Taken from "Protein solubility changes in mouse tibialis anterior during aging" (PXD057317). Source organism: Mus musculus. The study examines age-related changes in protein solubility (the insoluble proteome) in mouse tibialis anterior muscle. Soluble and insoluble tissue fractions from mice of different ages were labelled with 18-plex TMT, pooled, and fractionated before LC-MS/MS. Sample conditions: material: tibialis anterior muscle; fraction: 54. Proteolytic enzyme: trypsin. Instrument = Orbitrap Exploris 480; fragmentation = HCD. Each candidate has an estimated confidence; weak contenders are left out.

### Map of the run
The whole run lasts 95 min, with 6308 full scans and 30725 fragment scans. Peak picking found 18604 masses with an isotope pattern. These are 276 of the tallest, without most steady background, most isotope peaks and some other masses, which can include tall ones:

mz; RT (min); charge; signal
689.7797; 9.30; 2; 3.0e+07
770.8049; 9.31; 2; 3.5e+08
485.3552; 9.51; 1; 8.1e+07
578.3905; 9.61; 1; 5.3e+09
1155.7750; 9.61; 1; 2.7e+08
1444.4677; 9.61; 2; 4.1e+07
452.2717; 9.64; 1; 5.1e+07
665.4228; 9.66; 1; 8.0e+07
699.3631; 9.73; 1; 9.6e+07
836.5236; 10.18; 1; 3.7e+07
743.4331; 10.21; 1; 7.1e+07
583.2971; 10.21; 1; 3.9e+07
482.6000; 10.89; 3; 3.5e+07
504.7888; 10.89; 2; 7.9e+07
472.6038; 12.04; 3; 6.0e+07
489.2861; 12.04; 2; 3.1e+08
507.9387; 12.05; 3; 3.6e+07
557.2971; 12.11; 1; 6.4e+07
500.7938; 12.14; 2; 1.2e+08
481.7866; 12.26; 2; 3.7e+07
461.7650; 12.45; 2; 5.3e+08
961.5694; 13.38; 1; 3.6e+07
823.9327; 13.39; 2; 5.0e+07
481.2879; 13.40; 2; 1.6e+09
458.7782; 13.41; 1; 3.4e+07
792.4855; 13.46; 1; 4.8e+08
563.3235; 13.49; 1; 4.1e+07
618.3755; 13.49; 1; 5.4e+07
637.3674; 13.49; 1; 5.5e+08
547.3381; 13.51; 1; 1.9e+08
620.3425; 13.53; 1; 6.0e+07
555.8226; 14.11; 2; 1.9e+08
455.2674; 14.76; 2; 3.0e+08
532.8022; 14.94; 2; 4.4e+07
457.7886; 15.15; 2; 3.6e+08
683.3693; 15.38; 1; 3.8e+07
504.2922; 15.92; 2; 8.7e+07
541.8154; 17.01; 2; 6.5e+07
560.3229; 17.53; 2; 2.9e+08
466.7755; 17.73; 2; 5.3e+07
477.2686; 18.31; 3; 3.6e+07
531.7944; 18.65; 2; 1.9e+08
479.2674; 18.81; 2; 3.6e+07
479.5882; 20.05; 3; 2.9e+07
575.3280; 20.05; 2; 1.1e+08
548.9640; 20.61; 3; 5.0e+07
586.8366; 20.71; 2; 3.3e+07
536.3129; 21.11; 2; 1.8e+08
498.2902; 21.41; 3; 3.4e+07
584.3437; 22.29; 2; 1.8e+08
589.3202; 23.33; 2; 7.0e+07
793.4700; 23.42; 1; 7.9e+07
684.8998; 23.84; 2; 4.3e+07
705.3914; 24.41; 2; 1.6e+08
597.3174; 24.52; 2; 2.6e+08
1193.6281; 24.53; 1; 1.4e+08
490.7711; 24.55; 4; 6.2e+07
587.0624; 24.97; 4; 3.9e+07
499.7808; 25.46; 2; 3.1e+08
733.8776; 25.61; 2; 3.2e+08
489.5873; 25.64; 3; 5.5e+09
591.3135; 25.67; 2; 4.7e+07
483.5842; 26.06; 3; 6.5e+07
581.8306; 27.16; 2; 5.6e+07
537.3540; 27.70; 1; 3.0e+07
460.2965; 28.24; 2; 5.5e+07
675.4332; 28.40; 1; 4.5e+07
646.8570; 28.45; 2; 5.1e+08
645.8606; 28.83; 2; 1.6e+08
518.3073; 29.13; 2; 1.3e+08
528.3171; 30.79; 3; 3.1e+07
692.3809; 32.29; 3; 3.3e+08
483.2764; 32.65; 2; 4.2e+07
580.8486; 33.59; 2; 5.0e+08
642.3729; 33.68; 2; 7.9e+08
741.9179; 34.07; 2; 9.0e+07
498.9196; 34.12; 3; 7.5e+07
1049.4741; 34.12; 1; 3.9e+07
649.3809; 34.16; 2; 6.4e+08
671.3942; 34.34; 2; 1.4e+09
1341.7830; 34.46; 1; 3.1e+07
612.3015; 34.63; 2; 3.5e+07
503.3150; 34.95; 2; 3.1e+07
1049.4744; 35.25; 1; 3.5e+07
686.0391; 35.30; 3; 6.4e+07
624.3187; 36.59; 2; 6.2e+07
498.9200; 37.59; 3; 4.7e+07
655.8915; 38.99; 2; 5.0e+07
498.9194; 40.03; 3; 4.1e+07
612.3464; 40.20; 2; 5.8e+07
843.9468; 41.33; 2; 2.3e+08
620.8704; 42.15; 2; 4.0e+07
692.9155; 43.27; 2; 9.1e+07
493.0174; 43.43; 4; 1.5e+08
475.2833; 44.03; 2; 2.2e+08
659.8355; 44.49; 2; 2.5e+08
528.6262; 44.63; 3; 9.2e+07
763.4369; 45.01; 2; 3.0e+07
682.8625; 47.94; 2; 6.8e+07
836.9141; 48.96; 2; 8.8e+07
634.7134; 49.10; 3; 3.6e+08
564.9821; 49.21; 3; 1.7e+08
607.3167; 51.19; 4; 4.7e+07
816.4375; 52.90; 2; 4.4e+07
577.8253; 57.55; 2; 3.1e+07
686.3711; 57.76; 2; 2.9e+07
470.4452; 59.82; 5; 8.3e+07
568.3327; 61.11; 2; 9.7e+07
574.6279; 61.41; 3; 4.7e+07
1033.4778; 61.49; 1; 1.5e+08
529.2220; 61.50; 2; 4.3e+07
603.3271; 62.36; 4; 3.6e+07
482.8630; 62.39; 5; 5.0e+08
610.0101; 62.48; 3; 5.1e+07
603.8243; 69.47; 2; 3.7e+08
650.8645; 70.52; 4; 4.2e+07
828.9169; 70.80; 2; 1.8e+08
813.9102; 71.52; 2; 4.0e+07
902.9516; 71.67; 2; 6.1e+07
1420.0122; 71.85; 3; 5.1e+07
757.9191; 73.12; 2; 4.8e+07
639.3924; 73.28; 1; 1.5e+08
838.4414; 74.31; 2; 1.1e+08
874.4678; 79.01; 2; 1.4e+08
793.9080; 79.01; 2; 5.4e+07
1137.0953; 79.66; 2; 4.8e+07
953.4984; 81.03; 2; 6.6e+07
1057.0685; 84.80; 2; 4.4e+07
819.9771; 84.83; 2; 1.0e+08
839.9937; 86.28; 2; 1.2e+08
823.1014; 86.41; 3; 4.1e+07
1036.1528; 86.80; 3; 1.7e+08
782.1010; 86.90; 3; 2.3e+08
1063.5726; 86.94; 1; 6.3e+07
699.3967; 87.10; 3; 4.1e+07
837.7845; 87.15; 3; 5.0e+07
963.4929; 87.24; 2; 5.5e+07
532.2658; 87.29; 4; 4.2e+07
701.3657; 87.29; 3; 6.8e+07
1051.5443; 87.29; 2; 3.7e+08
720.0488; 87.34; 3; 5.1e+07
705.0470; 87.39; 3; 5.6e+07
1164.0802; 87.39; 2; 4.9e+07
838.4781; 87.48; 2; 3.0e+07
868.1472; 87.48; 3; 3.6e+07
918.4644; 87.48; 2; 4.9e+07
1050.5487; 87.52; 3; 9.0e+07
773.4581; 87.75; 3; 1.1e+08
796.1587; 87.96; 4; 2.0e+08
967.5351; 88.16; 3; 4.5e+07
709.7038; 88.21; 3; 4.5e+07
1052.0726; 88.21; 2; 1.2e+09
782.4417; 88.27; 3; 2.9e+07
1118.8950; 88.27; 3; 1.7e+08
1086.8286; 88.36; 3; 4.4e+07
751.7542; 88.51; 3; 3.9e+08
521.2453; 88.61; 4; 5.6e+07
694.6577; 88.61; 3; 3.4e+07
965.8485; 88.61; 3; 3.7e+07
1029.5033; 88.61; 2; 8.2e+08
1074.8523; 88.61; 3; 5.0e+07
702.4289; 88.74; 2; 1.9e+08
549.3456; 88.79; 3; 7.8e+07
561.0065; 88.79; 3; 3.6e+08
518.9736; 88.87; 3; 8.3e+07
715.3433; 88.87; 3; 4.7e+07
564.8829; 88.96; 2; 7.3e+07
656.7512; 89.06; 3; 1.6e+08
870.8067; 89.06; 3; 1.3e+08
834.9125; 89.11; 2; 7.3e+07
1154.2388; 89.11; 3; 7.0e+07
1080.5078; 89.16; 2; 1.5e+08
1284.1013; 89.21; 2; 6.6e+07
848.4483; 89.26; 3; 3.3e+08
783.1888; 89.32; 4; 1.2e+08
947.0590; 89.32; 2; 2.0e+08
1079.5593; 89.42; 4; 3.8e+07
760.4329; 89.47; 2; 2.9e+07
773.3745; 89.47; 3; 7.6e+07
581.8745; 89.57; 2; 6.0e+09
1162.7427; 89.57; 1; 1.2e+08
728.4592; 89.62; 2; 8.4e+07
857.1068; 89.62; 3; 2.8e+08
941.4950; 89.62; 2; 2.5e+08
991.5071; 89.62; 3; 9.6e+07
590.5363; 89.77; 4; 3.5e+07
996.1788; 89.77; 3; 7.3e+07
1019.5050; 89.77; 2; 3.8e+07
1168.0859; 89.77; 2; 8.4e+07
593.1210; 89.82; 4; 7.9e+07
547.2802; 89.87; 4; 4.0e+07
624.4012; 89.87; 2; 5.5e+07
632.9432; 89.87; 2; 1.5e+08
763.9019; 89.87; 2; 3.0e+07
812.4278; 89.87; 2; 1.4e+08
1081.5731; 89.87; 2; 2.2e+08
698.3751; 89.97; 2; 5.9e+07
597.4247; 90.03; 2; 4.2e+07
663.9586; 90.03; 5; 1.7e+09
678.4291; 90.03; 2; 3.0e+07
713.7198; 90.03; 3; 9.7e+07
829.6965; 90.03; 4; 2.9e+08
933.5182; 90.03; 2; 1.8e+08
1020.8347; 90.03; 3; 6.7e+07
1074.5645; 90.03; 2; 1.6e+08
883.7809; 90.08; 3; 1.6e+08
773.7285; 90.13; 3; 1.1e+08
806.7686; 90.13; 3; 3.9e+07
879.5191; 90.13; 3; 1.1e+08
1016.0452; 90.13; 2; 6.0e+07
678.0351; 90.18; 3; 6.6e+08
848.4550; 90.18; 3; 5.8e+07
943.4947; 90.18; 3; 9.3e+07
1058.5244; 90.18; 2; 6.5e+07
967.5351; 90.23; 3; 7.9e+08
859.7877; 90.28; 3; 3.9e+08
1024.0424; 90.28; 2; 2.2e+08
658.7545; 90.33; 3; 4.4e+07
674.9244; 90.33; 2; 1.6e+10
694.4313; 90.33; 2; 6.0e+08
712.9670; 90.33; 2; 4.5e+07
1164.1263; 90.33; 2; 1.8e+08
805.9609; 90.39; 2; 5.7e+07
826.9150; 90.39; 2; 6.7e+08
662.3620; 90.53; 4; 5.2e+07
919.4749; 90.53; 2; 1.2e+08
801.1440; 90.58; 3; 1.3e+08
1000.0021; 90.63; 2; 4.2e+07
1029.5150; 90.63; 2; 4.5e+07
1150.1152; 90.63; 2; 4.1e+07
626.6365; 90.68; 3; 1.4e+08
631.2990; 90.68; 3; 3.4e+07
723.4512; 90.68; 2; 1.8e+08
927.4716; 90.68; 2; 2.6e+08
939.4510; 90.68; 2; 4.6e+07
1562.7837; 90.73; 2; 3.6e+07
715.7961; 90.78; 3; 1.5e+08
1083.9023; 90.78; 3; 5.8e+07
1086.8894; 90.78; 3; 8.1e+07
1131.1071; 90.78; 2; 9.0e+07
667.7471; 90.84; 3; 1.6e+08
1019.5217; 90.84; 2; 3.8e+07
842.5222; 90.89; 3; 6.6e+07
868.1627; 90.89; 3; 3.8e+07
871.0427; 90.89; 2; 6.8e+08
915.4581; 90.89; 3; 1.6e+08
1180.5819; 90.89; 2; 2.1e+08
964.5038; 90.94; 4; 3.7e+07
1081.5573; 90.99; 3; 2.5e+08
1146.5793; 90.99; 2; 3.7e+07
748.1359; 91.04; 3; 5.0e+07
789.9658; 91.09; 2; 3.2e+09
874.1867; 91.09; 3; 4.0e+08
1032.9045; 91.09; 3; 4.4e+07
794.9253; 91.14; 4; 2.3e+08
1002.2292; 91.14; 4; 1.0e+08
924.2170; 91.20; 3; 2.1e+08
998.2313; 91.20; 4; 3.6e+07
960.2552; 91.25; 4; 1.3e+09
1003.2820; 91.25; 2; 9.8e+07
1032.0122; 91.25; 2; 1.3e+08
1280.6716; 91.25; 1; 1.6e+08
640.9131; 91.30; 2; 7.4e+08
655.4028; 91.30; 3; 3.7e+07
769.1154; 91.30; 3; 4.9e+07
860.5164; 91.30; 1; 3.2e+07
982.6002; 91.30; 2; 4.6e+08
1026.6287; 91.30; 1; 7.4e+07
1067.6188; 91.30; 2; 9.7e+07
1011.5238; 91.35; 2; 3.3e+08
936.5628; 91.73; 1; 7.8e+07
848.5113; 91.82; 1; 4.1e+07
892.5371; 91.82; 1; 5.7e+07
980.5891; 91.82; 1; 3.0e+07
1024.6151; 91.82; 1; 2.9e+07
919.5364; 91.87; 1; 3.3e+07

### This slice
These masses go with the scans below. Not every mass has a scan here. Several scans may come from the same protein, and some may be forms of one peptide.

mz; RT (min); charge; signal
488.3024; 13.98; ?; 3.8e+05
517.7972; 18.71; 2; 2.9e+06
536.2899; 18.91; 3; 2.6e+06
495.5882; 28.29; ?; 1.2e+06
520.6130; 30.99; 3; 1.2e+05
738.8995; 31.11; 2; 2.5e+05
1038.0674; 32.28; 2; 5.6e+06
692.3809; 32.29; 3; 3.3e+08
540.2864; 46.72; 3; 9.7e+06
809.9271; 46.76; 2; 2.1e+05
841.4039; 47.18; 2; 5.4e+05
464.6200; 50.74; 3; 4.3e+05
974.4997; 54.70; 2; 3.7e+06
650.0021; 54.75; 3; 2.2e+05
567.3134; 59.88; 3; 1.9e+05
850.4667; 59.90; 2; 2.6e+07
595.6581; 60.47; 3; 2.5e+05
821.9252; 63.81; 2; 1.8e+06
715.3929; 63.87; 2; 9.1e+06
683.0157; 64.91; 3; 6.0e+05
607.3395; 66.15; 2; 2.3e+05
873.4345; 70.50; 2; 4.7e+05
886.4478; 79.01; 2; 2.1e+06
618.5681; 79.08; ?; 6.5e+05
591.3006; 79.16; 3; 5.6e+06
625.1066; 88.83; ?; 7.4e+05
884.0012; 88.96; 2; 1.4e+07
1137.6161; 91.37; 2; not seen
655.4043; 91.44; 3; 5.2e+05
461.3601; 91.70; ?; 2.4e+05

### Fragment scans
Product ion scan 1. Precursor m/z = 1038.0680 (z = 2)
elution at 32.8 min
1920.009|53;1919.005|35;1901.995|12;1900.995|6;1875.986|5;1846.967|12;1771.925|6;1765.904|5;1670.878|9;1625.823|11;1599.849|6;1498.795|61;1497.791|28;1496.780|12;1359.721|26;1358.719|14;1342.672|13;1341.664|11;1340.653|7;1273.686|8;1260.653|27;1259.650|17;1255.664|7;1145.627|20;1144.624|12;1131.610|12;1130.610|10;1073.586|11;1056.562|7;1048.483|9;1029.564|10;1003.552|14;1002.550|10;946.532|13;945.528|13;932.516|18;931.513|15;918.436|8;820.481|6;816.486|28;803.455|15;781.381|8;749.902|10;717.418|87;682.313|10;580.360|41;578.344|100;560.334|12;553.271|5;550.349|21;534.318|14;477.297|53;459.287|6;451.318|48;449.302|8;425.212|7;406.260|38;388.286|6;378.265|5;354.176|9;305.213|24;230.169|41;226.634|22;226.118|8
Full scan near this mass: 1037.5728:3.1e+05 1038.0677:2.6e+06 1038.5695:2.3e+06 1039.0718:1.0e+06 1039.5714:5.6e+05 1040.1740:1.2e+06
Fragment annotation: 451.318: y1 +K[TMTpro], 580.360: y2 +E, 717.418: y3 +H, 816.486: y4 +V, 945.528: y5 +E, 1073.586: y6 +Q, 1144.624: y7 +A, 1497.791: y10 +PQQ, 406.260: b1 +[TMTpro]-T, 477.297: b2 +A, 578.344: b3 +T, 803.455: b5 +PQ, 931.513: b6 +Q, 1002.550: b7 +A, 1130.610: b8 +Q, 1259.650: b9 +E, 1358.719: b10 +V, 1056.562: y6-NH3, 1255.664: y8-NH3, 459.287: b2-H2O, 560.334: b3-H2O, 378.265: a1, 449.302: a2, 550.349: a3, 1029.564: parent-NH3++, 226.118: int PQ, 354.176: int PQQ, 425.212: int PQQA, 553.271: int PQQAQ, 682.313: int PQQAQE, 305.213: intact tag, 932.516: b6 iso1, 946.532: y5 iso1, 1131.610: b8 iso1
Sequence: [TMTpro]-TATPQQAQEVHEK[TMTpro]
ID confidence: 99%

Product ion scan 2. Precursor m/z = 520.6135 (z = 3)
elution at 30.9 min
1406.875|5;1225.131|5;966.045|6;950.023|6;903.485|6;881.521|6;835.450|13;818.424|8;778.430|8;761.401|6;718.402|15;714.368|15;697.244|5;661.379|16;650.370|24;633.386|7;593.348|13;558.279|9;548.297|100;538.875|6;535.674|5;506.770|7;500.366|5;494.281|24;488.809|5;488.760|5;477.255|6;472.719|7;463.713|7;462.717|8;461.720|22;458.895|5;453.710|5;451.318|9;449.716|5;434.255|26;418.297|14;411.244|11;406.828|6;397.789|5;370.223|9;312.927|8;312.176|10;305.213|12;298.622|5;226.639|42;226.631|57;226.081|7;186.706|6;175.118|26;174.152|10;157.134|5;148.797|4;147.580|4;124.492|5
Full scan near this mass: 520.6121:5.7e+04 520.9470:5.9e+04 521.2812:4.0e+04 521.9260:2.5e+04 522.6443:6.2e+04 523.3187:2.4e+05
Fragment annotation: 175.118: y1 +R, 312.176: y2 +H, 411.244: y3 +V, 558.279: y4 +M[Oxidation], 714.368: y6 +GV, 506.770: y9++ +LGQ, 434.255: b1 +[TMTpro]-E, 548.297: b2 +N, 661.379: b3 +L, 718.402: b4 +G, 903.485: b6 +QG, 494.281: y4-CH4SO, 593.348: y5-CH4SO, 650.370: y6-CH4SO, 778.430: y7-CH4SO, 835.450: y8-CH4SO, 633.386: a3, 305.213: intact tag
Sequence: [TMTpro]-ENLGQGVM[Oxidation]VHR
ID confidence: 99%

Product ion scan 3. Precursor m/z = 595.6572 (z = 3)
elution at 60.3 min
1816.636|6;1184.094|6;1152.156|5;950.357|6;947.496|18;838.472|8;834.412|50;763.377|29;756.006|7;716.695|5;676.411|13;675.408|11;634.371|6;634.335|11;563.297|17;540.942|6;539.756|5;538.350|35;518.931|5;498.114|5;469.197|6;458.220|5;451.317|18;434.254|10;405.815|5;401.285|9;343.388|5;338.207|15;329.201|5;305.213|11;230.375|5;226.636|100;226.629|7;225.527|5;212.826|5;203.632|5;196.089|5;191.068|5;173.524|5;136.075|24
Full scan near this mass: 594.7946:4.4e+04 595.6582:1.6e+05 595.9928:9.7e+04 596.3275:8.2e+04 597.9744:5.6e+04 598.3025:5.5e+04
Fragment annotation: 451.317: y1 +K[TMTpro], 538.350: y2 +S, 675.408: y3 +H, 338.207: y3++, 838.472: y4 +Y, 434.254: b1 +[TMTpro]-E, 563.297: b2 +E, 634.335: b3 +A, 763.377: b4 +E, 834.412: b5 +A, 947.496: b6 +L, 329.201: y3-H2O++, 136.075: imm Y, 305.213: intact tag
Sequence: [TMTpro]-EEAEALYHSK[TMTpro]
ID confidence: 99%

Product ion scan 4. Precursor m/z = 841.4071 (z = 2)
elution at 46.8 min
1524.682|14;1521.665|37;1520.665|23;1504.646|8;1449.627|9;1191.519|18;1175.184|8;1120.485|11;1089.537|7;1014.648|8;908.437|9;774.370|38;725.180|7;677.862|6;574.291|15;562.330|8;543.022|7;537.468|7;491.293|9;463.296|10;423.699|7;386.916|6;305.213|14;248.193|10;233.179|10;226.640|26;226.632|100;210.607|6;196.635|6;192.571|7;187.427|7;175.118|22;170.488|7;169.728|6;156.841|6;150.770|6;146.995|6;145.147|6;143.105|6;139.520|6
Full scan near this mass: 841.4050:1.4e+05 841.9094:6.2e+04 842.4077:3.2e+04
Fragment annotation: 175.118: y1 +R, 574.291: y5, 774.370: y7 +AE, 1120.485: y11, 1191.519: y12 +A, 491.293: b1 +[TMTpro]-W, 562.330: b2 +A, 908.437: b6, 463.296: a1, 305.213: intact tag
Sequence: [TMTpro]-WASSGDAEAQAER
ID confidence: 90%

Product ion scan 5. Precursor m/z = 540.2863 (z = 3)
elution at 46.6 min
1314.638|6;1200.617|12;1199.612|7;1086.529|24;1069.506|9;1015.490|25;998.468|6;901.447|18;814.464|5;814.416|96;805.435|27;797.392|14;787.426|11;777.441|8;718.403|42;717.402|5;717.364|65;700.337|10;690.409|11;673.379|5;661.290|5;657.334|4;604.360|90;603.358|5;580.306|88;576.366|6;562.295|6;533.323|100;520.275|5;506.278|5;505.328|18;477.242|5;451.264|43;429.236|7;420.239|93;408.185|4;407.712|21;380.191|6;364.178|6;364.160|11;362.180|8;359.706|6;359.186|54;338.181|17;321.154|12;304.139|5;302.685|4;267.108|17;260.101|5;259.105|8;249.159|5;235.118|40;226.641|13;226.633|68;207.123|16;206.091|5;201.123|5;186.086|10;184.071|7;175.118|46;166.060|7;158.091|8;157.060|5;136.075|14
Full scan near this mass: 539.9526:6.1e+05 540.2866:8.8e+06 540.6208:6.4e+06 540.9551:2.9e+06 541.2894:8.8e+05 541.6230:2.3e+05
Fragment annotation: 175.118: y1 +R, 338.181: y2 +Y, 451.264: y3 +L, 580.306: y4 +E, 717.364: y5 +H, 359.186: y5++, 814.416: y6 +P, 407.712: y6++, 901.447: y7 +S, 1015.490: y8 +N, 1086.529: y9 +A, 1199.612: y10 +I, 420.239: b1 +[TMTpro]-D, 533.323: b2 +I, 604.360: b3 +A, 718.403: b4 +N, 805.435: b5 +S, 520.275: b7++ +PH, 158.091: y1-NH3, 321.154: y2-NH3, 562.295: y4-H2O, 700.337: y5-NH3, 797.392: y6-NH3, 998.468: y8-NH3, 1069.506: y9-NH3, 787.426: b5-H2O, 505.328: a2, 576.366: a3, 690.409: a4, 777.441: a5, 186.086: int AN, 207.123: int PH-CO, 235.118: int PH, 267.108: int HE, 362.180: int HEL-H2O, 364.160: int PHE, 380.191: int HEL, 477.242: int PHEL, 136.075: imm Y
Sequence: [TMTpro]-DIANSPHELYR
ID confidence: 99%

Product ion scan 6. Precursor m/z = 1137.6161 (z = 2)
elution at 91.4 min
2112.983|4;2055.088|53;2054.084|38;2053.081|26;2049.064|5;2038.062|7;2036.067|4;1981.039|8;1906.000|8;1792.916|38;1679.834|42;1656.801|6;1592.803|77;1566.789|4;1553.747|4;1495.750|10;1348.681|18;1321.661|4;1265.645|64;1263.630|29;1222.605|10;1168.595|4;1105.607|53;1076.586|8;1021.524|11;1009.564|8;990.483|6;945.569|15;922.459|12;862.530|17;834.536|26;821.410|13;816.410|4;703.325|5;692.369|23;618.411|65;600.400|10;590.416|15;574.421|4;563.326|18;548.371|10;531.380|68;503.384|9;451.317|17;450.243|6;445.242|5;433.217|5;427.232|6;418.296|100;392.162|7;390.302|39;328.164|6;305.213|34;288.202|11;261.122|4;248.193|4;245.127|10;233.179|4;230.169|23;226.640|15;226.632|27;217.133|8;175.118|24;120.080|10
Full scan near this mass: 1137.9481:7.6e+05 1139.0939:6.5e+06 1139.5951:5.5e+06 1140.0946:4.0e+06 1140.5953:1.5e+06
Fragment annotation: 175.118: y1 +R, 450.243: y3 +FQ, 563.326: y4 +L, 692.369: y5 +E, 821.410: y6 +E, 922.459: y7 +T, 1021.524: y8 +V, 1168.595: y9 +F, 1265.645: y10 +P, 1656.801: y13 +PFM[Oxidation], 418.296: b1 +[TMTpro]-L, 531.380: b2 +L, 618.411: b3 +S, 862.530: b5 +PF, 1009.564: b6 +M[Oxidation], 433.217: y3-NH3, 1348.681: y11-CH4SO, 1495.750: y12-CH4SO, 1592.803: y13-CH4SO, 1679.834: y14-CH4SO, 1792.916: y15-CH4SO, 600.400: b3-H2O, 945.569: b6-CH4SO, 390.302: a1, 503.384: a2, 590.416: a3, 834.536: a5, 1105.607: parent-CH4SO++, 217.133: int PF-CO, 245.127: int PF, 392.162: int PFM[Oxidation], 445.242: int LSPF, 703.325: int PFVTEE, 120.080: imm F, 305.213: intact tag
Sequence: [TMTpro]-LLSPFM[Oxidation]PFVTEELFQR
ID confidence: 90%

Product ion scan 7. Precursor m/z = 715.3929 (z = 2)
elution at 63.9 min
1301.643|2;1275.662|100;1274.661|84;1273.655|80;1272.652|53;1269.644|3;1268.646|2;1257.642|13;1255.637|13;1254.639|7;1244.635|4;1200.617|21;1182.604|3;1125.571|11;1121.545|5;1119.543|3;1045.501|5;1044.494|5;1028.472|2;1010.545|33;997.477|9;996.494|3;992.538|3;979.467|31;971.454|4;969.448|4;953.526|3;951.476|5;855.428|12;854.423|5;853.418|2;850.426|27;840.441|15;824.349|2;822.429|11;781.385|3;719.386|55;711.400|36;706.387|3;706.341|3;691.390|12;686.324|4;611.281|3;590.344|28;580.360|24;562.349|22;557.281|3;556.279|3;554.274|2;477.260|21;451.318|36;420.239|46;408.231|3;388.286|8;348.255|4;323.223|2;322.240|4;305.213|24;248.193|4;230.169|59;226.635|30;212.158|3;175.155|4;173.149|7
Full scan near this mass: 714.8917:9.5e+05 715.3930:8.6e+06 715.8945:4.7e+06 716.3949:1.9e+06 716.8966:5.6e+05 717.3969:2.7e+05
Fragment annotation: 451.318: y1 +K[TMTpro], 580.360: y2 +E, 711.400: y3 +M, 840.441: y4 +E, 953.526: y5 +L, 1010.545: y6 +G, 420.239: b1 +[TMTpro]-D, 477.260: b2 +G, 590.344: b3 +L, 719.386: b4 +E, 850.426: b5 +M, 979.467: b6 +E, 822.429: y4-H2O, 992.538: y6-H2O, 562.349: a3, 691.390: a4, 951.476: a6, 706.387: parent-H2O++, 305.213: intact tag
Sequence: [TMTpro]-DGLEMEK[TMTpro]
ID confidence: 99%

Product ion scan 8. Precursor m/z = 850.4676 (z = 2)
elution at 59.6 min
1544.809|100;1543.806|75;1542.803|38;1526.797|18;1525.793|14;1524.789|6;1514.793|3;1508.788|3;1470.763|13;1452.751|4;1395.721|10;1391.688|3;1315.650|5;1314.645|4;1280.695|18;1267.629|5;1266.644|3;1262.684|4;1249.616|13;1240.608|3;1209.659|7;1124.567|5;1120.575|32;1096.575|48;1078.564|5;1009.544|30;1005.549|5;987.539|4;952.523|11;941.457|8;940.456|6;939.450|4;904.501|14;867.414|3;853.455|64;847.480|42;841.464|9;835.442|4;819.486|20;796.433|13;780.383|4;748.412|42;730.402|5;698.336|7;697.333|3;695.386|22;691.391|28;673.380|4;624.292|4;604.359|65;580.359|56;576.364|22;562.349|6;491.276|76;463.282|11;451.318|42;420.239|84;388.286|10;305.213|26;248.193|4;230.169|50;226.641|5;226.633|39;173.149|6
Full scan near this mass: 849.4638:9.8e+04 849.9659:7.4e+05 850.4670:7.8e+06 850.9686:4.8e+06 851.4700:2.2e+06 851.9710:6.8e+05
Fragment annotation: 451.318: y1 +K[TMTpro], 580.359: y2 +E, 695.386: y3 +D, 796.433: y4 +T, 853.455: y5 +G, 952.523: y6 +V, 1009.544: y7 +G, 1096.575: y8 +S, 1209.659: y9 +I, 1280.695: y10 +A, 420.239: b1 +[TMTpro]-D, 491.276: b2 +A, 604.359: b3 +I, 691.391: b4 +S, 748.412: b5 +G, 847.480: b6 +V, 904.501: b7 +G, 1005.549: b8 +T, 1120.575: b9 +D, 1249.616: b10 +E, 562.349: y2-H2O, 835.442: y5-H2O, 1078.564: y8-H2O, 1262.684: y10-H2O, 673.380: b4-H2O, 730.402: b5-H2O, 987.539: b8-H2O, 463.282: a2, 576.364: a3, 819.486: a6, 841.464: parent-H2O++, 305.213: intact tag
Sequence: [TMTpro]-DAISGVGTDEK[TMTpro]
ID confidence: 99%

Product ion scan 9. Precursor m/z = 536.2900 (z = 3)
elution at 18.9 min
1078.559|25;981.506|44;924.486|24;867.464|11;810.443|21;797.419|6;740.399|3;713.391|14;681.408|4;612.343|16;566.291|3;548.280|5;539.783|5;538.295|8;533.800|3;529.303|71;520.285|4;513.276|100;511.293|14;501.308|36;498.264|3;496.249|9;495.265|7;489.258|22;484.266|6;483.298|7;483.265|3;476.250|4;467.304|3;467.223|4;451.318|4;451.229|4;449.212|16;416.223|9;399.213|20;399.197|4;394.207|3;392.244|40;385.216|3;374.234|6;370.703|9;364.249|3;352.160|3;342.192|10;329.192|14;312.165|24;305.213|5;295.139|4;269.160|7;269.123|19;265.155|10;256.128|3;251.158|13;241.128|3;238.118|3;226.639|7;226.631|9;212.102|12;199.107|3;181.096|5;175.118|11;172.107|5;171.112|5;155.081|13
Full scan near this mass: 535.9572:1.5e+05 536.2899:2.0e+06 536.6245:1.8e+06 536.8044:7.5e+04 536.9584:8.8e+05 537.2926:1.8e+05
Fragment annotation: 175.118: y1 +R, 329.192: y3 +PG, 416.223: y4 +S, 513.276: y5 +P, 612.343: y6 +V, 713.391: y7 +T, 810.443: y8 +P, 867.464: y9 +G, 924.486: y10 +G, 981.506: y11 +G, 1078.559: y12 +P, 539.783: y12++, 392.244: b1 +[TMTpro]-S, 529.303: b2 +H, 265.155: b2++, 342.192: b4++ +PG, 740.399: b5 +G, 370.703: b5++, 797.419: b6 +G, 399.213: b6++, 498.264: b8++ +PT, 312.165: y3-NH3, 399.197: y4-NH3, 495.265: y5-H2O, 496.249: y5-NH3, 511.293: b2-H2O, 489.258: b8-H2O++, 364.249: a1, 501.308: a2, 155.081: int PG, 171.112: int PT-CO, 181.096: int PT-H2O, 199.107: int PT, 212.102: int PGG, 238.118: int GPT-H2O, 256.128: int GPT, 269.123: int PGGG, 467.223: int PGGGPT, 305.213: intact tag
Sequence: [TMTpro]-SHPGGGPTVPSPGR
ID confidence: 99%

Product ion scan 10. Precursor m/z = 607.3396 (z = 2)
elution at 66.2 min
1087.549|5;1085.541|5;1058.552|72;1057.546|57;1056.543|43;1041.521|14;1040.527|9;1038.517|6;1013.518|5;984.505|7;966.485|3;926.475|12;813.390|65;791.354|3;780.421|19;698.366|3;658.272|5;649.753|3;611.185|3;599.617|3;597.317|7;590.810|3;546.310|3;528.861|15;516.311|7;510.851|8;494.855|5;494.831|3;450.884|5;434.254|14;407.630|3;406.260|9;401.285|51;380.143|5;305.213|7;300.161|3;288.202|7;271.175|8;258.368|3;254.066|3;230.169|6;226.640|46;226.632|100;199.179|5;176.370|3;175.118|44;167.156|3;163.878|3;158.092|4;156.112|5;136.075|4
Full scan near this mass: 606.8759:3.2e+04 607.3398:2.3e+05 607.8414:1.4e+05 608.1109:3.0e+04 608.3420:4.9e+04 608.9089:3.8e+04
Fragment annotation: 175.118: y1 +R, 288.202: y2 +I, 401.285: y3 +I, 516.311: y4 +D, 780.421: y6 +YT, 434.254: b1 +[TMTpro]-E, 597.317: b2 +Y, 698.366: b3 +T, 813.390: b4 +D, 926.475: b5 +I, 158.092: y1-NH3, 271.175: y2-NH3, 406.260: a1, 380.143: int YTD, 136.075: imm Y, 305.213: intact tag
Sequence: [TMTpro]-EYTDIIR
ID confidence: 99%

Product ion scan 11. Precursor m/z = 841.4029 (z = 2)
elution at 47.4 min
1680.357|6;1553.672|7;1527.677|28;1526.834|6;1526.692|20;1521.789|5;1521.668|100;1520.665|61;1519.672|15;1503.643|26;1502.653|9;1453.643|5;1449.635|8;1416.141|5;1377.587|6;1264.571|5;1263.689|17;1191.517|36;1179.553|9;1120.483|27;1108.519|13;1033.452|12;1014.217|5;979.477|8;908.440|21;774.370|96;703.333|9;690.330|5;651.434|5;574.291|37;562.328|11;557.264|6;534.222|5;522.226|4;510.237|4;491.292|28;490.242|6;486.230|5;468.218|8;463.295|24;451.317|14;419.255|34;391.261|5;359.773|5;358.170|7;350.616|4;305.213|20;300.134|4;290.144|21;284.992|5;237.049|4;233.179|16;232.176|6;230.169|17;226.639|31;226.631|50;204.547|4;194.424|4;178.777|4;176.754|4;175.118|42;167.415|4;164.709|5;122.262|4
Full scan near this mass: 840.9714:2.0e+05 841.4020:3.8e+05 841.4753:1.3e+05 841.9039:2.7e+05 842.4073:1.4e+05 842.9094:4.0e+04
The same precursor as scan 4. Recurring here: that scan's b1, b2, b6, y1, y5, y7, y11 and y12.
Fragment annotation: 175.118: y1 +R, 574.291: y5, 703.333: y6 +E, 774.370: y7 +A, 1033.452: y10 +SGD, 1120.483: y11 +S, 1191.517: y12 +A, 491.292: b1 +[TMTpro]-W, 562.328: b2 +A, 908.440: b6, 979.477: b7 +A, 1108.519: b8 +E, 1179.553: b9 +A, 358.170: y3-NH3, 486.230: y4-NH3, 557.264: y5-NH3, 463.295: a1, 305.213: intact tag
Sequence: [TMTpro]-WASSGDAEAQAER
ID confidence: 99%

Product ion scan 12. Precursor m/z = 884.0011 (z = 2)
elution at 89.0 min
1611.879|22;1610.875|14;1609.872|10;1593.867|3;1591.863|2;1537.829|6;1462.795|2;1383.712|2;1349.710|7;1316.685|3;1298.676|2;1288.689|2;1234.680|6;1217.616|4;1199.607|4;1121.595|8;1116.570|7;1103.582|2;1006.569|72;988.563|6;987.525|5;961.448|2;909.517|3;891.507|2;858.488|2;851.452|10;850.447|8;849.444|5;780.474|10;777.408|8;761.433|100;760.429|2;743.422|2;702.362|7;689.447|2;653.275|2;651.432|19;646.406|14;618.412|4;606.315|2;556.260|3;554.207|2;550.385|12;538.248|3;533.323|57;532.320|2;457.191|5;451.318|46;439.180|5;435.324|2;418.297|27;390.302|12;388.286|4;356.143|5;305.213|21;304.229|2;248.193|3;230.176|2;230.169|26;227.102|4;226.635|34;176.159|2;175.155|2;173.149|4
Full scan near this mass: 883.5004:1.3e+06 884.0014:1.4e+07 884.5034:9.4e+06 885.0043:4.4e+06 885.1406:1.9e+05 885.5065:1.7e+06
Fragment annotation: 451.318: y1 +K[TMTpro], 550.385: y2 +V, 651.432: y3 +T, 780.474: y4 +E, 909.517: y5 +E, 1006.569: y6 +P, 1121.595: y7 +D, 1234.680: y8 +I, 1349.710: y9 +D, 418.297: b1 +[TMTpro]-I, 533.323: b2 +D, 646.406: b3 +I, 761.433: b4 +D, 858.488: b5 +P, 987.525: b6 +E, 1116.570: b7 +E, 1217.616: b8 +T, 1316.685: b9 +V, 891.507: y5-H2O, 988.563: y6-H2O, 1103.582: y7-H2O, 743.422: b4-H2O, 1199.607: b8-H2O, 1298.676: b9-H2O, 390.302: a1, 618.412: a3, 1288.689: a9, 227.102: int PE, 356.143: int PEE, 457.191: int PEET, 556.260: int PEETV, 305.213: intact tag
Sequence: [TMTpro]-IDIDPEETVK[TMTpro]
ID confidence: 99%

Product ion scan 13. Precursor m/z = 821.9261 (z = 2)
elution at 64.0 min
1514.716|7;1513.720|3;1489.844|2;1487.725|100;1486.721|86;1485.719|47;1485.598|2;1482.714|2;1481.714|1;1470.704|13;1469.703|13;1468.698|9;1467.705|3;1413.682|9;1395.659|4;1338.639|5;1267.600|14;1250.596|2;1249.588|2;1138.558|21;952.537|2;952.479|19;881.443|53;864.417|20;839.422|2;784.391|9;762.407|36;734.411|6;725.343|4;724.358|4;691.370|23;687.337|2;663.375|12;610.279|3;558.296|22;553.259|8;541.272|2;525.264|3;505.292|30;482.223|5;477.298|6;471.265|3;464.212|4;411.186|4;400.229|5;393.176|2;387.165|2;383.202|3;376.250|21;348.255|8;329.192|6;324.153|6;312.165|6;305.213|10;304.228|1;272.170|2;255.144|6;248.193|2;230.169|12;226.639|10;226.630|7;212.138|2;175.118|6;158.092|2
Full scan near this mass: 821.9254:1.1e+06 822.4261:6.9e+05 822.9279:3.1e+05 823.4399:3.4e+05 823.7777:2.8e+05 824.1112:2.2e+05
Fragment annotation: 175.118: y1 +R, 272.170: y2 +P, 329.192: y3 +G, 400.229: y4 +A, 471.265: y5 +A, 558.296: y6 +S, 687.337: y7 +E, 784.391: y8 +P, 881.443: y9 +P, 952.479: y10 +A, 1138.558: y11 +W, 1267.600: y12 +E, 376.250: b1 +[TMTpro]-A, 505.292: b2 +E, 691.370: b3 +W, 762.407: b4 +A, 158.092: y1-NH3, 255.144: y2-NH3, 312.165: y3-NH3, 383.202: y4-NH3, 541.272: y6-NH3, 864.417: y9-NH3, 1249.588: y12-H2O, 348.255: a1, 477.298: a2, 663.375: a3, 734.411: a4, 324.153: int PPE, 387.165: int EWA, 411.186: int PPES, 482.223: int PPESA, 553.259: int PPESAA, 305.213: intact tag, 1250.596: y12-H2O iso1
Sequence: [TMTpro]-AEWAPPESAAGPR
ID confidence: 99%

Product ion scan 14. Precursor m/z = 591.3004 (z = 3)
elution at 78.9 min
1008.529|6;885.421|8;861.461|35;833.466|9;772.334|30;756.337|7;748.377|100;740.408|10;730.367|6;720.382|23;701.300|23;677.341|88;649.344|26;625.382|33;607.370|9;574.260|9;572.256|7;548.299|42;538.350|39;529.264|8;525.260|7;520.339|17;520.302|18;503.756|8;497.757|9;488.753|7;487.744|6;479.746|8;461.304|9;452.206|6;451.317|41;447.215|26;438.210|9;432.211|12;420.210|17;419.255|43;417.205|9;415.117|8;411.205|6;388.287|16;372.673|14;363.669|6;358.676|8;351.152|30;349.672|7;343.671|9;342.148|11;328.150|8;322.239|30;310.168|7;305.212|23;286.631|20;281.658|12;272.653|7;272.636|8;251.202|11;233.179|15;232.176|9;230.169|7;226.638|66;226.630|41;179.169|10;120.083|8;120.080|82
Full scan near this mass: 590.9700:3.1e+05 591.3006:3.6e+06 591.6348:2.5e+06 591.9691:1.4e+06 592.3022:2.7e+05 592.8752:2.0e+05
Fragment annotation: 451.317: y1 +K[TMTpro], 538.350: y2 +S, 419.255: b1 +[TMTpro]-N, 548.299: b2 +E, 677.341: b3 +E, 748.377: b4 +A, 520.339: y2-H2O, 503.756: y6-H2O++, 730.367: b4-H2O, 520.302: a2, 649.344: a3, 720.382: a4, 305.212: intact tag
Sequence: [TMTpro]-NEEAENENSK[TMTpro]
ID confidence: 85%

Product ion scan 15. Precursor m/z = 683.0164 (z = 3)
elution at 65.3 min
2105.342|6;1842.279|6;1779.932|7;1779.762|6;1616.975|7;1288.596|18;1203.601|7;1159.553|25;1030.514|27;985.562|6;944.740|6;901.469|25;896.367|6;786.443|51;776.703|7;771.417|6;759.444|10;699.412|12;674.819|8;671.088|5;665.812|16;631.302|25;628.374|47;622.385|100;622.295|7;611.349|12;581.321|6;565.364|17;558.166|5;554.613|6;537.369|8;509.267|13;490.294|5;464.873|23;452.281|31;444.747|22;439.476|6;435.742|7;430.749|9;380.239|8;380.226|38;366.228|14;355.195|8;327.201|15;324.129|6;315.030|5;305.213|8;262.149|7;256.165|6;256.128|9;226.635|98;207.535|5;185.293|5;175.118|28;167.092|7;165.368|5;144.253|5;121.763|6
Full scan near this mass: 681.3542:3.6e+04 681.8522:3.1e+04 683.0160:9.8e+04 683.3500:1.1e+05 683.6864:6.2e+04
Fragment annotation: 175.118: y1 +R, 628.374: y6, 699.412: y7 +A, 786.443: y8 +S, 901.469: y9 +D, 1030.514: y10 +E, 1159.553: y11 +E, 1288.596: y12 +E, 452.281: b1 +[TMTpro]-F, 565.364: b2 +I, 622.385: b3 +G, 759.444: b4 +H, 380.226: b4++, 444.747: b5++ +E, 509.267: b6++ +E, 631.302: b8++ +ED, 674.819: b9++ +S, 611.349: y6-NH3, 435.742: b5-H2O++, 622.295: b8-H2O++, 665.812: b9-H2O++, 537.369: a2, 256.128: int SAP, 256.165: int GVV, 324.129: int GHE, 355.195: int PTGV, 305.213: intact tag
Sequence: [TMTpro]-FIGHEEEDSAPTGVVR
ID confidence: 99%

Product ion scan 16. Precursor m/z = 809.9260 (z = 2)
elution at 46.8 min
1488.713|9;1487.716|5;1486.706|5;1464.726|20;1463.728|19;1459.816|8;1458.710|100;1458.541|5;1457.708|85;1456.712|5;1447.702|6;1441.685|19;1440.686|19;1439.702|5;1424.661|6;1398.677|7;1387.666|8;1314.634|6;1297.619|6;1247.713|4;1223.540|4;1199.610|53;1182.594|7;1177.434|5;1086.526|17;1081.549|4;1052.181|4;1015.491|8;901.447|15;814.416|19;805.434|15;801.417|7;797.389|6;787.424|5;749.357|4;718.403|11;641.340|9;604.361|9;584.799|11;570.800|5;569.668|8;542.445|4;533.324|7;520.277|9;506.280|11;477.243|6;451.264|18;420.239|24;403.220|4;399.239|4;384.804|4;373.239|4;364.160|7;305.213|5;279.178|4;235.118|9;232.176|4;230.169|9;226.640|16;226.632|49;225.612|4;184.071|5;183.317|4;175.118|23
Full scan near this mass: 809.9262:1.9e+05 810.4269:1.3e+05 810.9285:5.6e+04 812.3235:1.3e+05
Same neutral mass as scan 5, in a different charge state and at about the same time. Shared peaks include scan 5's b7++, y1, y3, y6, y7, y8, y9 and y10.
Fragment annotation: 175.118: y1 +R, 451.264: y3 +LY, 814.416: y6 +PHE, 901.447: y7 +S, 1015.491: y8 +N, 1086.526: y9 +A, 1199.610: y10 +I, 420.239: b1 +[TMTpro]-D, 533.324: b2 +I, 604.361: b3 +A, 718.403: b4 +N, 805.434: b5 +S, 520.277: b7++ +PH, 584.799: b8++ +E, 641.340: b9++ +L, 797.389: y6-NH3, 1182.594: y10-NH3, 787.424: b5-H2O, 801.417: parent-NH3++, 364.160: int PHE, 477.243: int PHEL, 305.213: intact tag
Sequence: [TMTpro]-DIANSPHELYR
ID confidence: 99%

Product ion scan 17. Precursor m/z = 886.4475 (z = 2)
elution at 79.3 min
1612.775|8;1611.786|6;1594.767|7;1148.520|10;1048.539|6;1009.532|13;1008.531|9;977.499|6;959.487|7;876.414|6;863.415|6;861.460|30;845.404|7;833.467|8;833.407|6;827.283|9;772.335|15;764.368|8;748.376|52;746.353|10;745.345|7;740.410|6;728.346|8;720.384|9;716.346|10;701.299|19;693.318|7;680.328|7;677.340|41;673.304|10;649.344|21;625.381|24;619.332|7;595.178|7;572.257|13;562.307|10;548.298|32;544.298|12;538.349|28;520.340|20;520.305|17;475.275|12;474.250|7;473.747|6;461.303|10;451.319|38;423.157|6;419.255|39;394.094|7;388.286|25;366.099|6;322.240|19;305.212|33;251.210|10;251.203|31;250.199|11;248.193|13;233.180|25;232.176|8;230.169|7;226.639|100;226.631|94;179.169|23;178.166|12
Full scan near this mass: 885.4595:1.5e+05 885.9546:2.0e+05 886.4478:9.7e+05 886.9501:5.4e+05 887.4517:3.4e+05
The same neutral mass as scan 14, at another charge and at about the same time. Shared peaks include scan 14's b1, b2, b3, b4, y1 and y2.
Fragment annotation: 451.319: y1 +K[TMTpro], 538.349: y2 +S, 419.255: b1 +[TMTpro]-N, 548.298: b2 +E, 677.340: b3 +E, 748.376: b4 +A, 520.340: y2-H2O, 520.305: a2, 649.344: a3, 720.384: a4, 305.212: intact tag
Sequence: [TMTpro]-NEEAENENSK[TMTpro]
ID confidence: 90%

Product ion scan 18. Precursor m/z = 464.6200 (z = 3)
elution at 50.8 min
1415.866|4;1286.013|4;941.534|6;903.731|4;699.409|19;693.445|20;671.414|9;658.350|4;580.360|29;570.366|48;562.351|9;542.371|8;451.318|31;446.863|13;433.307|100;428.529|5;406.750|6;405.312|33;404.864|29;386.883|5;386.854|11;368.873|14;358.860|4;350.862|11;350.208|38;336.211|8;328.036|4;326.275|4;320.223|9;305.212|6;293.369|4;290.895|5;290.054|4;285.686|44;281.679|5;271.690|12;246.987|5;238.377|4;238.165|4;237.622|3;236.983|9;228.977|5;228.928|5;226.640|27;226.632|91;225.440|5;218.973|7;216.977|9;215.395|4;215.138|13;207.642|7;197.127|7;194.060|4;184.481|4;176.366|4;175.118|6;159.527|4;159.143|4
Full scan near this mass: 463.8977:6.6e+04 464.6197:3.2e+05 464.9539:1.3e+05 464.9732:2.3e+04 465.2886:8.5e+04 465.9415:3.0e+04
Fragment annotation: 451.318: y1 +K[TMTpro], 580.360: y2 +E, 693.445: y3 +L, 562.351: b3 +[TMTpro]-TVG, 699.409: b4 +H, 350.208: b4++, 406.750: b5++ +L, 941.534: b6 +E, 433.307: y1-H2O, 281.679: y2-H2O++, 671.414: a4, 305.212: intact tag
Sequence: [TMTpro]-TVGHLEK[TMTpro]
ID confidence: 75%

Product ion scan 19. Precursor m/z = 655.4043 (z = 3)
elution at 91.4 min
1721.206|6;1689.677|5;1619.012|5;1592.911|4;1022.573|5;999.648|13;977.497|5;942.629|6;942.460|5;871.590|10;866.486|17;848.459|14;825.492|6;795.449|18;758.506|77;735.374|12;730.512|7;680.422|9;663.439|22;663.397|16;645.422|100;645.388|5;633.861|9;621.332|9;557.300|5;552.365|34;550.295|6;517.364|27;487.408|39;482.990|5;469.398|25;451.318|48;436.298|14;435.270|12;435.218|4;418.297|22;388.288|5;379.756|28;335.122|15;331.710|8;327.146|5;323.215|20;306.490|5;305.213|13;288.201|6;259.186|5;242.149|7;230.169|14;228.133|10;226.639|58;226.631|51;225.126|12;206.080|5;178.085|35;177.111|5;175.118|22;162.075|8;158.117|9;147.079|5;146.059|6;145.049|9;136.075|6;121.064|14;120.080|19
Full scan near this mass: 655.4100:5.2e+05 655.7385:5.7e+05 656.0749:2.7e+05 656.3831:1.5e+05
Fragment annotation: 451.318: y1 +K[TMTpro], 552.365: y2 +T, 680.422: y3 +Q, 795.449: y4 +D, 866.486: y5 +A, 1022.573: y7 +GV, 418.297: b1 +[TMTpro]-I, 517.364: b2 +V, 645.422: b3 +Q, 758.506: b4 +L, 871.590: b5 +L, 942.629: b6 +A, 999.648: b7 +G, 663.397: y3-NH3, 331.710: y3-H2O++, 730.512: a4, 228.133: int VQ, 242.149: int QL, 305.213: intact tag
Sequence: [TMTpro]-IVQLLAGVADQTK[TMTpro]
ID confidence: 99%

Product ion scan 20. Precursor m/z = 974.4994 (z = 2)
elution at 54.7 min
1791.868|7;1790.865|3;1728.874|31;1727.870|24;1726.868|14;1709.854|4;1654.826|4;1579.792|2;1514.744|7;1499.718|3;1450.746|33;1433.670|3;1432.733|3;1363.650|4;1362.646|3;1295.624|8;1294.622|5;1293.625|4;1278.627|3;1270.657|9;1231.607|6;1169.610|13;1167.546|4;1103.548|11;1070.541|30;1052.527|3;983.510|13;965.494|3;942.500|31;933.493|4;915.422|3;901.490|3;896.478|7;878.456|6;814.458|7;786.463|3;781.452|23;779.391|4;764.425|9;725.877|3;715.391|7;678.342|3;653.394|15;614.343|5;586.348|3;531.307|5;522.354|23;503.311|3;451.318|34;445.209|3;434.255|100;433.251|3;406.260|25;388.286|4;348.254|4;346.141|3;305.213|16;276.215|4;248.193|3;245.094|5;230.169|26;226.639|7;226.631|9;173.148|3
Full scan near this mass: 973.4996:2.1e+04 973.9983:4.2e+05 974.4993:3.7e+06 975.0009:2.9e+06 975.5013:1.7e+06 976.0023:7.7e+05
Fragment annotation: 451.318: y1 +K[TMTpro], 522.354: y2 +A, 653.394: y3 +M, 781.452: y4 +Q, 896.478: y5 +D, 983.510: y6 +S, 1070.541: y7 +S, 1169.610: y8 +V, 1270.657: y9 +T, 1514.744: y11 +PM[Oxidation], 434.255: b1 +[TMTpro]-E, 531.307: b2 +P, 678.342: b3 +M[Oxidation], 779.391: b4 +T, 878.456: b5 +V, 965.494: b6 +S, 1052.527: b7 +S, 1167.546: b8 +D, 764.425: y4-NH3, 1450.746: y11-CH4SO, 614.343: b3-CH4SO, 715.391: b4-CH4SO, 814.458: b5-CH4SO, 901.490: b6-CH4SO, 1103.548: b8-CH4SO, 1231.607: b9-CH4SO, 1362.646: b10-CH4SO, 1433.670: b11-CH4SO, 406.260: a1, 503.311: a2, 942.500: parent-CH4SO++, 245.094: int PM[Oxidation], 346.141: int PM[Oxidation]T, 445.209: int PM[Oxidation]TV, 305.213: intact tag, 1363.650: b10-CH4SO iso1
Sequence: [TMTpro]-EPM[Oxidation]TVSSDQMAK[TMTpro]
ID confidence: 99%

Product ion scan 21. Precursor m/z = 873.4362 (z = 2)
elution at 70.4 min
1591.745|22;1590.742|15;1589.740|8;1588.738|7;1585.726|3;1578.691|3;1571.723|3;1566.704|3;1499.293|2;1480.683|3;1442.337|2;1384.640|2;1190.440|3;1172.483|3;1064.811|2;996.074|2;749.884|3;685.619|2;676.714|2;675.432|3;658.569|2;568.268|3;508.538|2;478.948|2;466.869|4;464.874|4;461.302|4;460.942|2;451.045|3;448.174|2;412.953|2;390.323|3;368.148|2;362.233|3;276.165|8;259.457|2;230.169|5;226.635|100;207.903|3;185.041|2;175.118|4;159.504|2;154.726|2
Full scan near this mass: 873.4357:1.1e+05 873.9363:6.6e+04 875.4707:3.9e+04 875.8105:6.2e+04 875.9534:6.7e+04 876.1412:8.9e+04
Fragment annotation: 175.118: y1 +R, 276.165: y2 +T, 568.268: y4 +YE, 1172.483: y9, 1384.640: y11 +VI, 362.233: b1 +[TMTpro]-G, 461.302: b2 +V, 675.432: b4 +IT
Sequence: [TMTpro]-GVITMNEEYETR
ID confidence: 90%

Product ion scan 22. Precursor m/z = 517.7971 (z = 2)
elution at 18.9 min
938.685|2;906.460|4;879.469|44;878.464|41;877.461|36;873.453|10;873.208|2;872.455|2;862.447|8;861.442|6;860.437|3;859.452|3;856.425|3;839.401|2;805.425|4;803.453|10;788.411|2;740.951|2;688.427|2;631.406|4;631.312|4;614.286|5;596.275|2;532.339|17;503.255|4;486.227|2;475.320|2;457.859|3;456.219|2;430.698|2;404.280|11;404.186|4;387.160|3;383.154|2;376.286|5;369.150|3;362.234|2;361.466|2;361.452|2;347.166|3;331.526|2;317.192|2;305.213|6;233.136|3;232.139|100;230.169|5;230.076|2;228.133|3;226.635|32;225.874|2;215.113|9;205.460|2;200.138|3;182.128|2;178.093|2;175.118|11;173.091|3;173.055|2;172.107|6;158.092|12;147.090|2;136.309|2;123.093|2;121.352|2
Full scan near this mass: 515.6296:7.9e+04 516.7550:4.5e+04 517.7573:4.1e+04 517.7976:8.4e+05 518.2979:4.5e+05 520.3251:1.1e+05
Fragment annotation: 175.118: y1 +R, 232.139: y2 +G, 347.166: y3 +D, 404.186: y4 +G, 503.255: y5 +V, 631.312: y6 +Q, 404.280: b1 +[TMTpro]-V, 532.339: b2 +Q, 631.406: b3 +V, 688.427: b4 +G, 803.453: b5 +D, 158.092: y1-NH3, 215.113: y2-NH3, 387.160: y4-NH3, 486.227: y5-NH3, 614.286: y6-NH3, 376.286: a1, 173.055: int GD, 200.138: int QV-CO, 228.133: int QV, 230.076: int GDG, 305.213: intact tag
Sequence: [TMTpro]-VQVGDGR
ID confidence: 99%

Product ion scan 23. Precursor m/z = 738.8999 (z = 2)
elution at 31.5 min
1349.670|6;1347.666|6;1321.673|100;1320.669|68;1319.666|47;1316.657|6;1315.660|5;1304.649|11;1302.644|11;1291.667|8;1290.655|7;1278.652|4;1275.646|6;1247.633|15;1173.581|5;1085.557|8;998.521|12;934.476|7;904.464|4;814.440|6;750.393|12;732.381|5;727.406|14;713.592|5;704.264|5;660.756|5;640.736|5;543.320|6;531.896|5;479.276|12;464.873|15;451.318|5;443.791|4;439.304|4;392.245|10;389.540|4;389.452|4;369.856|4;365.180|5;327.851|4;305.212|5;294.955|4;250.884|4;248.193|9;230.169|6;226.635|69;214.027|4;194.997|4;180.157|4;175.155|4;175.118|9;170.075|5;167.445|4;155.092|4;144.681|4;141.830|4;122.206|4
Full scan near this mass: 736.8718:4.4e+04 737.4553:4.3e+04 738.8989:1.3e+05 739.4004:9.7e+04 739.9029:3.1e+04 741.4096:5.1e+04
Fragment annotation: 175.118: y1 +R, 543.320: y5, 727.406: y7 +PS, 814.440: y8 +S, 998.521: y10 +PS, 1085.557: y11 +S, 392.245: b1 +[TMTpro]-S, 479.276: b2 +S, 750.393: b5 +PSS, 934.476: b7 +PS, 732.381: b5-H2O, 305.212: intact tag
Sequence: [TMTpro]-SSPSSPSPTLGR
ID confidence: 99%

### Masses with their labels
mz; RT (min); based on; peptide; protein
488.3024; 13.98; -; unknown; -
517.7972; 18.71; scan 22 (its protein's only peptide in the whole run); [TMTpro]-VQVGDGR; Bcam (rests on one peptide)
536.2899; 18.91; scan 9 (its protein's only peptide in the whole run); [TMTpro]-SHPGGGPTVPSPGR; Tns1 (rests on one peptide)
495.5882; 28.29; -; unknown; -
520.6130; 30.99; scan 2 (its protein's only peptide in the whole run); [TMTpro]-ENLGQGVM[Oxidation]VHR; Ephx1 (rests on one peptide)
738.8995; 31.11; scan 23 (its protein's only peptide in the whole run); [TMTpro]-SSPSSPSPTLGR; Tmem245 (rests on one peptide)
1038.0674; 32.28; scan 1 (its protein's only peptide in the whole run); [TMTpro]-TATPQQAQEVHEK[TMTpro]; Tpi1 (rests on one peptide)
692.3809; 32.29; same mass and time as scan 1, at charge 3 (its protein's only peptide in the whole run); [TMTpro]-TATPQQAQEVHEK[TMTpro]; Tpi1 (rests on one peptide)
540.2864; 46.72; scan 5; [TMTpro]-DIANSPHELYR; Col6a2
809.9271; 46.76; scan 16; [TMTpro]-DIANSPHELYR; Col6a2
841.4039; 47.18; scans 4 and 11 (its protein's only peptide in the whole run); [TMTpro]-WASSGDAEAQAER; Klhl40 (rests on one peptide)
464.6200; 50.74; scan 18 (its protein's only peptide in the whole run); [TMTpro]-TVGHLEK[TMTpro] (uncertain); Galc, if the peptide is right (rests on one peptide)
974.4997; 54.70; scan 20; [TMTpro]-EPM[Oxidation]TVSSDQMAK[TMTpro]; Ca3
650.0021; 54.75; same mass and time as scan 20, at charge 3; [TMTpro]-EPM[Oxidation]TVSSDQMAK[TMTpro]; Ca3
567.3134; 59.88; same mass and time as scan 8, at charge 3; [TMTpro]-DAISGVGTDEK[TMTpro]; Anxa6
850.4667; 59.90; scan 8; [TMTpro]-DAISGVGTDEK[TMTpro]; Anxa6
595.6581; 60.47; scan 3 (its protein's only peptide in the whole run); [TMTpro]-EEAEALYHSK[TMTpro]; KRT2 of Homo sapiens (or a close relative), a contaminant (rests on one peptide)
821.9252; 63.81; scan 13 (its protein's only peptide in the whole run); [TMTpro]-AEWAPPESAAGPR; Pm20d2 (rests on one peptide)
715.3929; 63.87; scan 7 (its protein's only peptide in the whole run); [TMTpro]-DGLEMEK[TMTpro]; Tpt1 (rests on one peptide)
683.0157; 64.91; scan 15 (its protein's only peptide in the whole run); [TMTpro]-FIGHEEEDSAPTGVVR; Igtp (rests on one peptide)
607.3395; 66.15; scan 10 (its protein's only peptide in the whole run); [TMTpro]-EYTDIIR; Cdc34 (rests on one peptide)
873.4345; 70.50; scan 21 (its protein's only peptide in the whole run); [TMTpro]-GVITMNEEYETR; Ptpmt1 (rests on one peptide)
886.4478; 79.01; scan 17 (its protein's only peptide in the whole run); [TMTpro]-NEEAENENSK[TMTpro]; Cep290 (rests on one peptide)
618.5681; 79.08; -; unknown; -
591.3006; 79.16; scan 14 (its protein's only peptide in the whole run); [TMTpro]-NEEAENENSK[TMTpro]; Cep290 (rests on one peptide)
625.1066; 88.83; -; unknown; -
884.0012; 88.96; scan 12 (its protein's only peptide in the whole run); [TMTpro]-IDIDPEETVK[TMTpro]; Rad23b (rests on one peptide)
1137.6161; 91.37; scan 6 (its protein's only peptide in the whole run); [TMTpro]-LLSPFM[Oxidation]PFVTEELFQR; Vars1 (rests on one peptide)
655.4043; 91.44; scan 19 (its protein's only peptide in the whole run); [TMTpro]-IVQLLAGVADQTK[TMTpro]; Slc25a12 (rests on one peptide)
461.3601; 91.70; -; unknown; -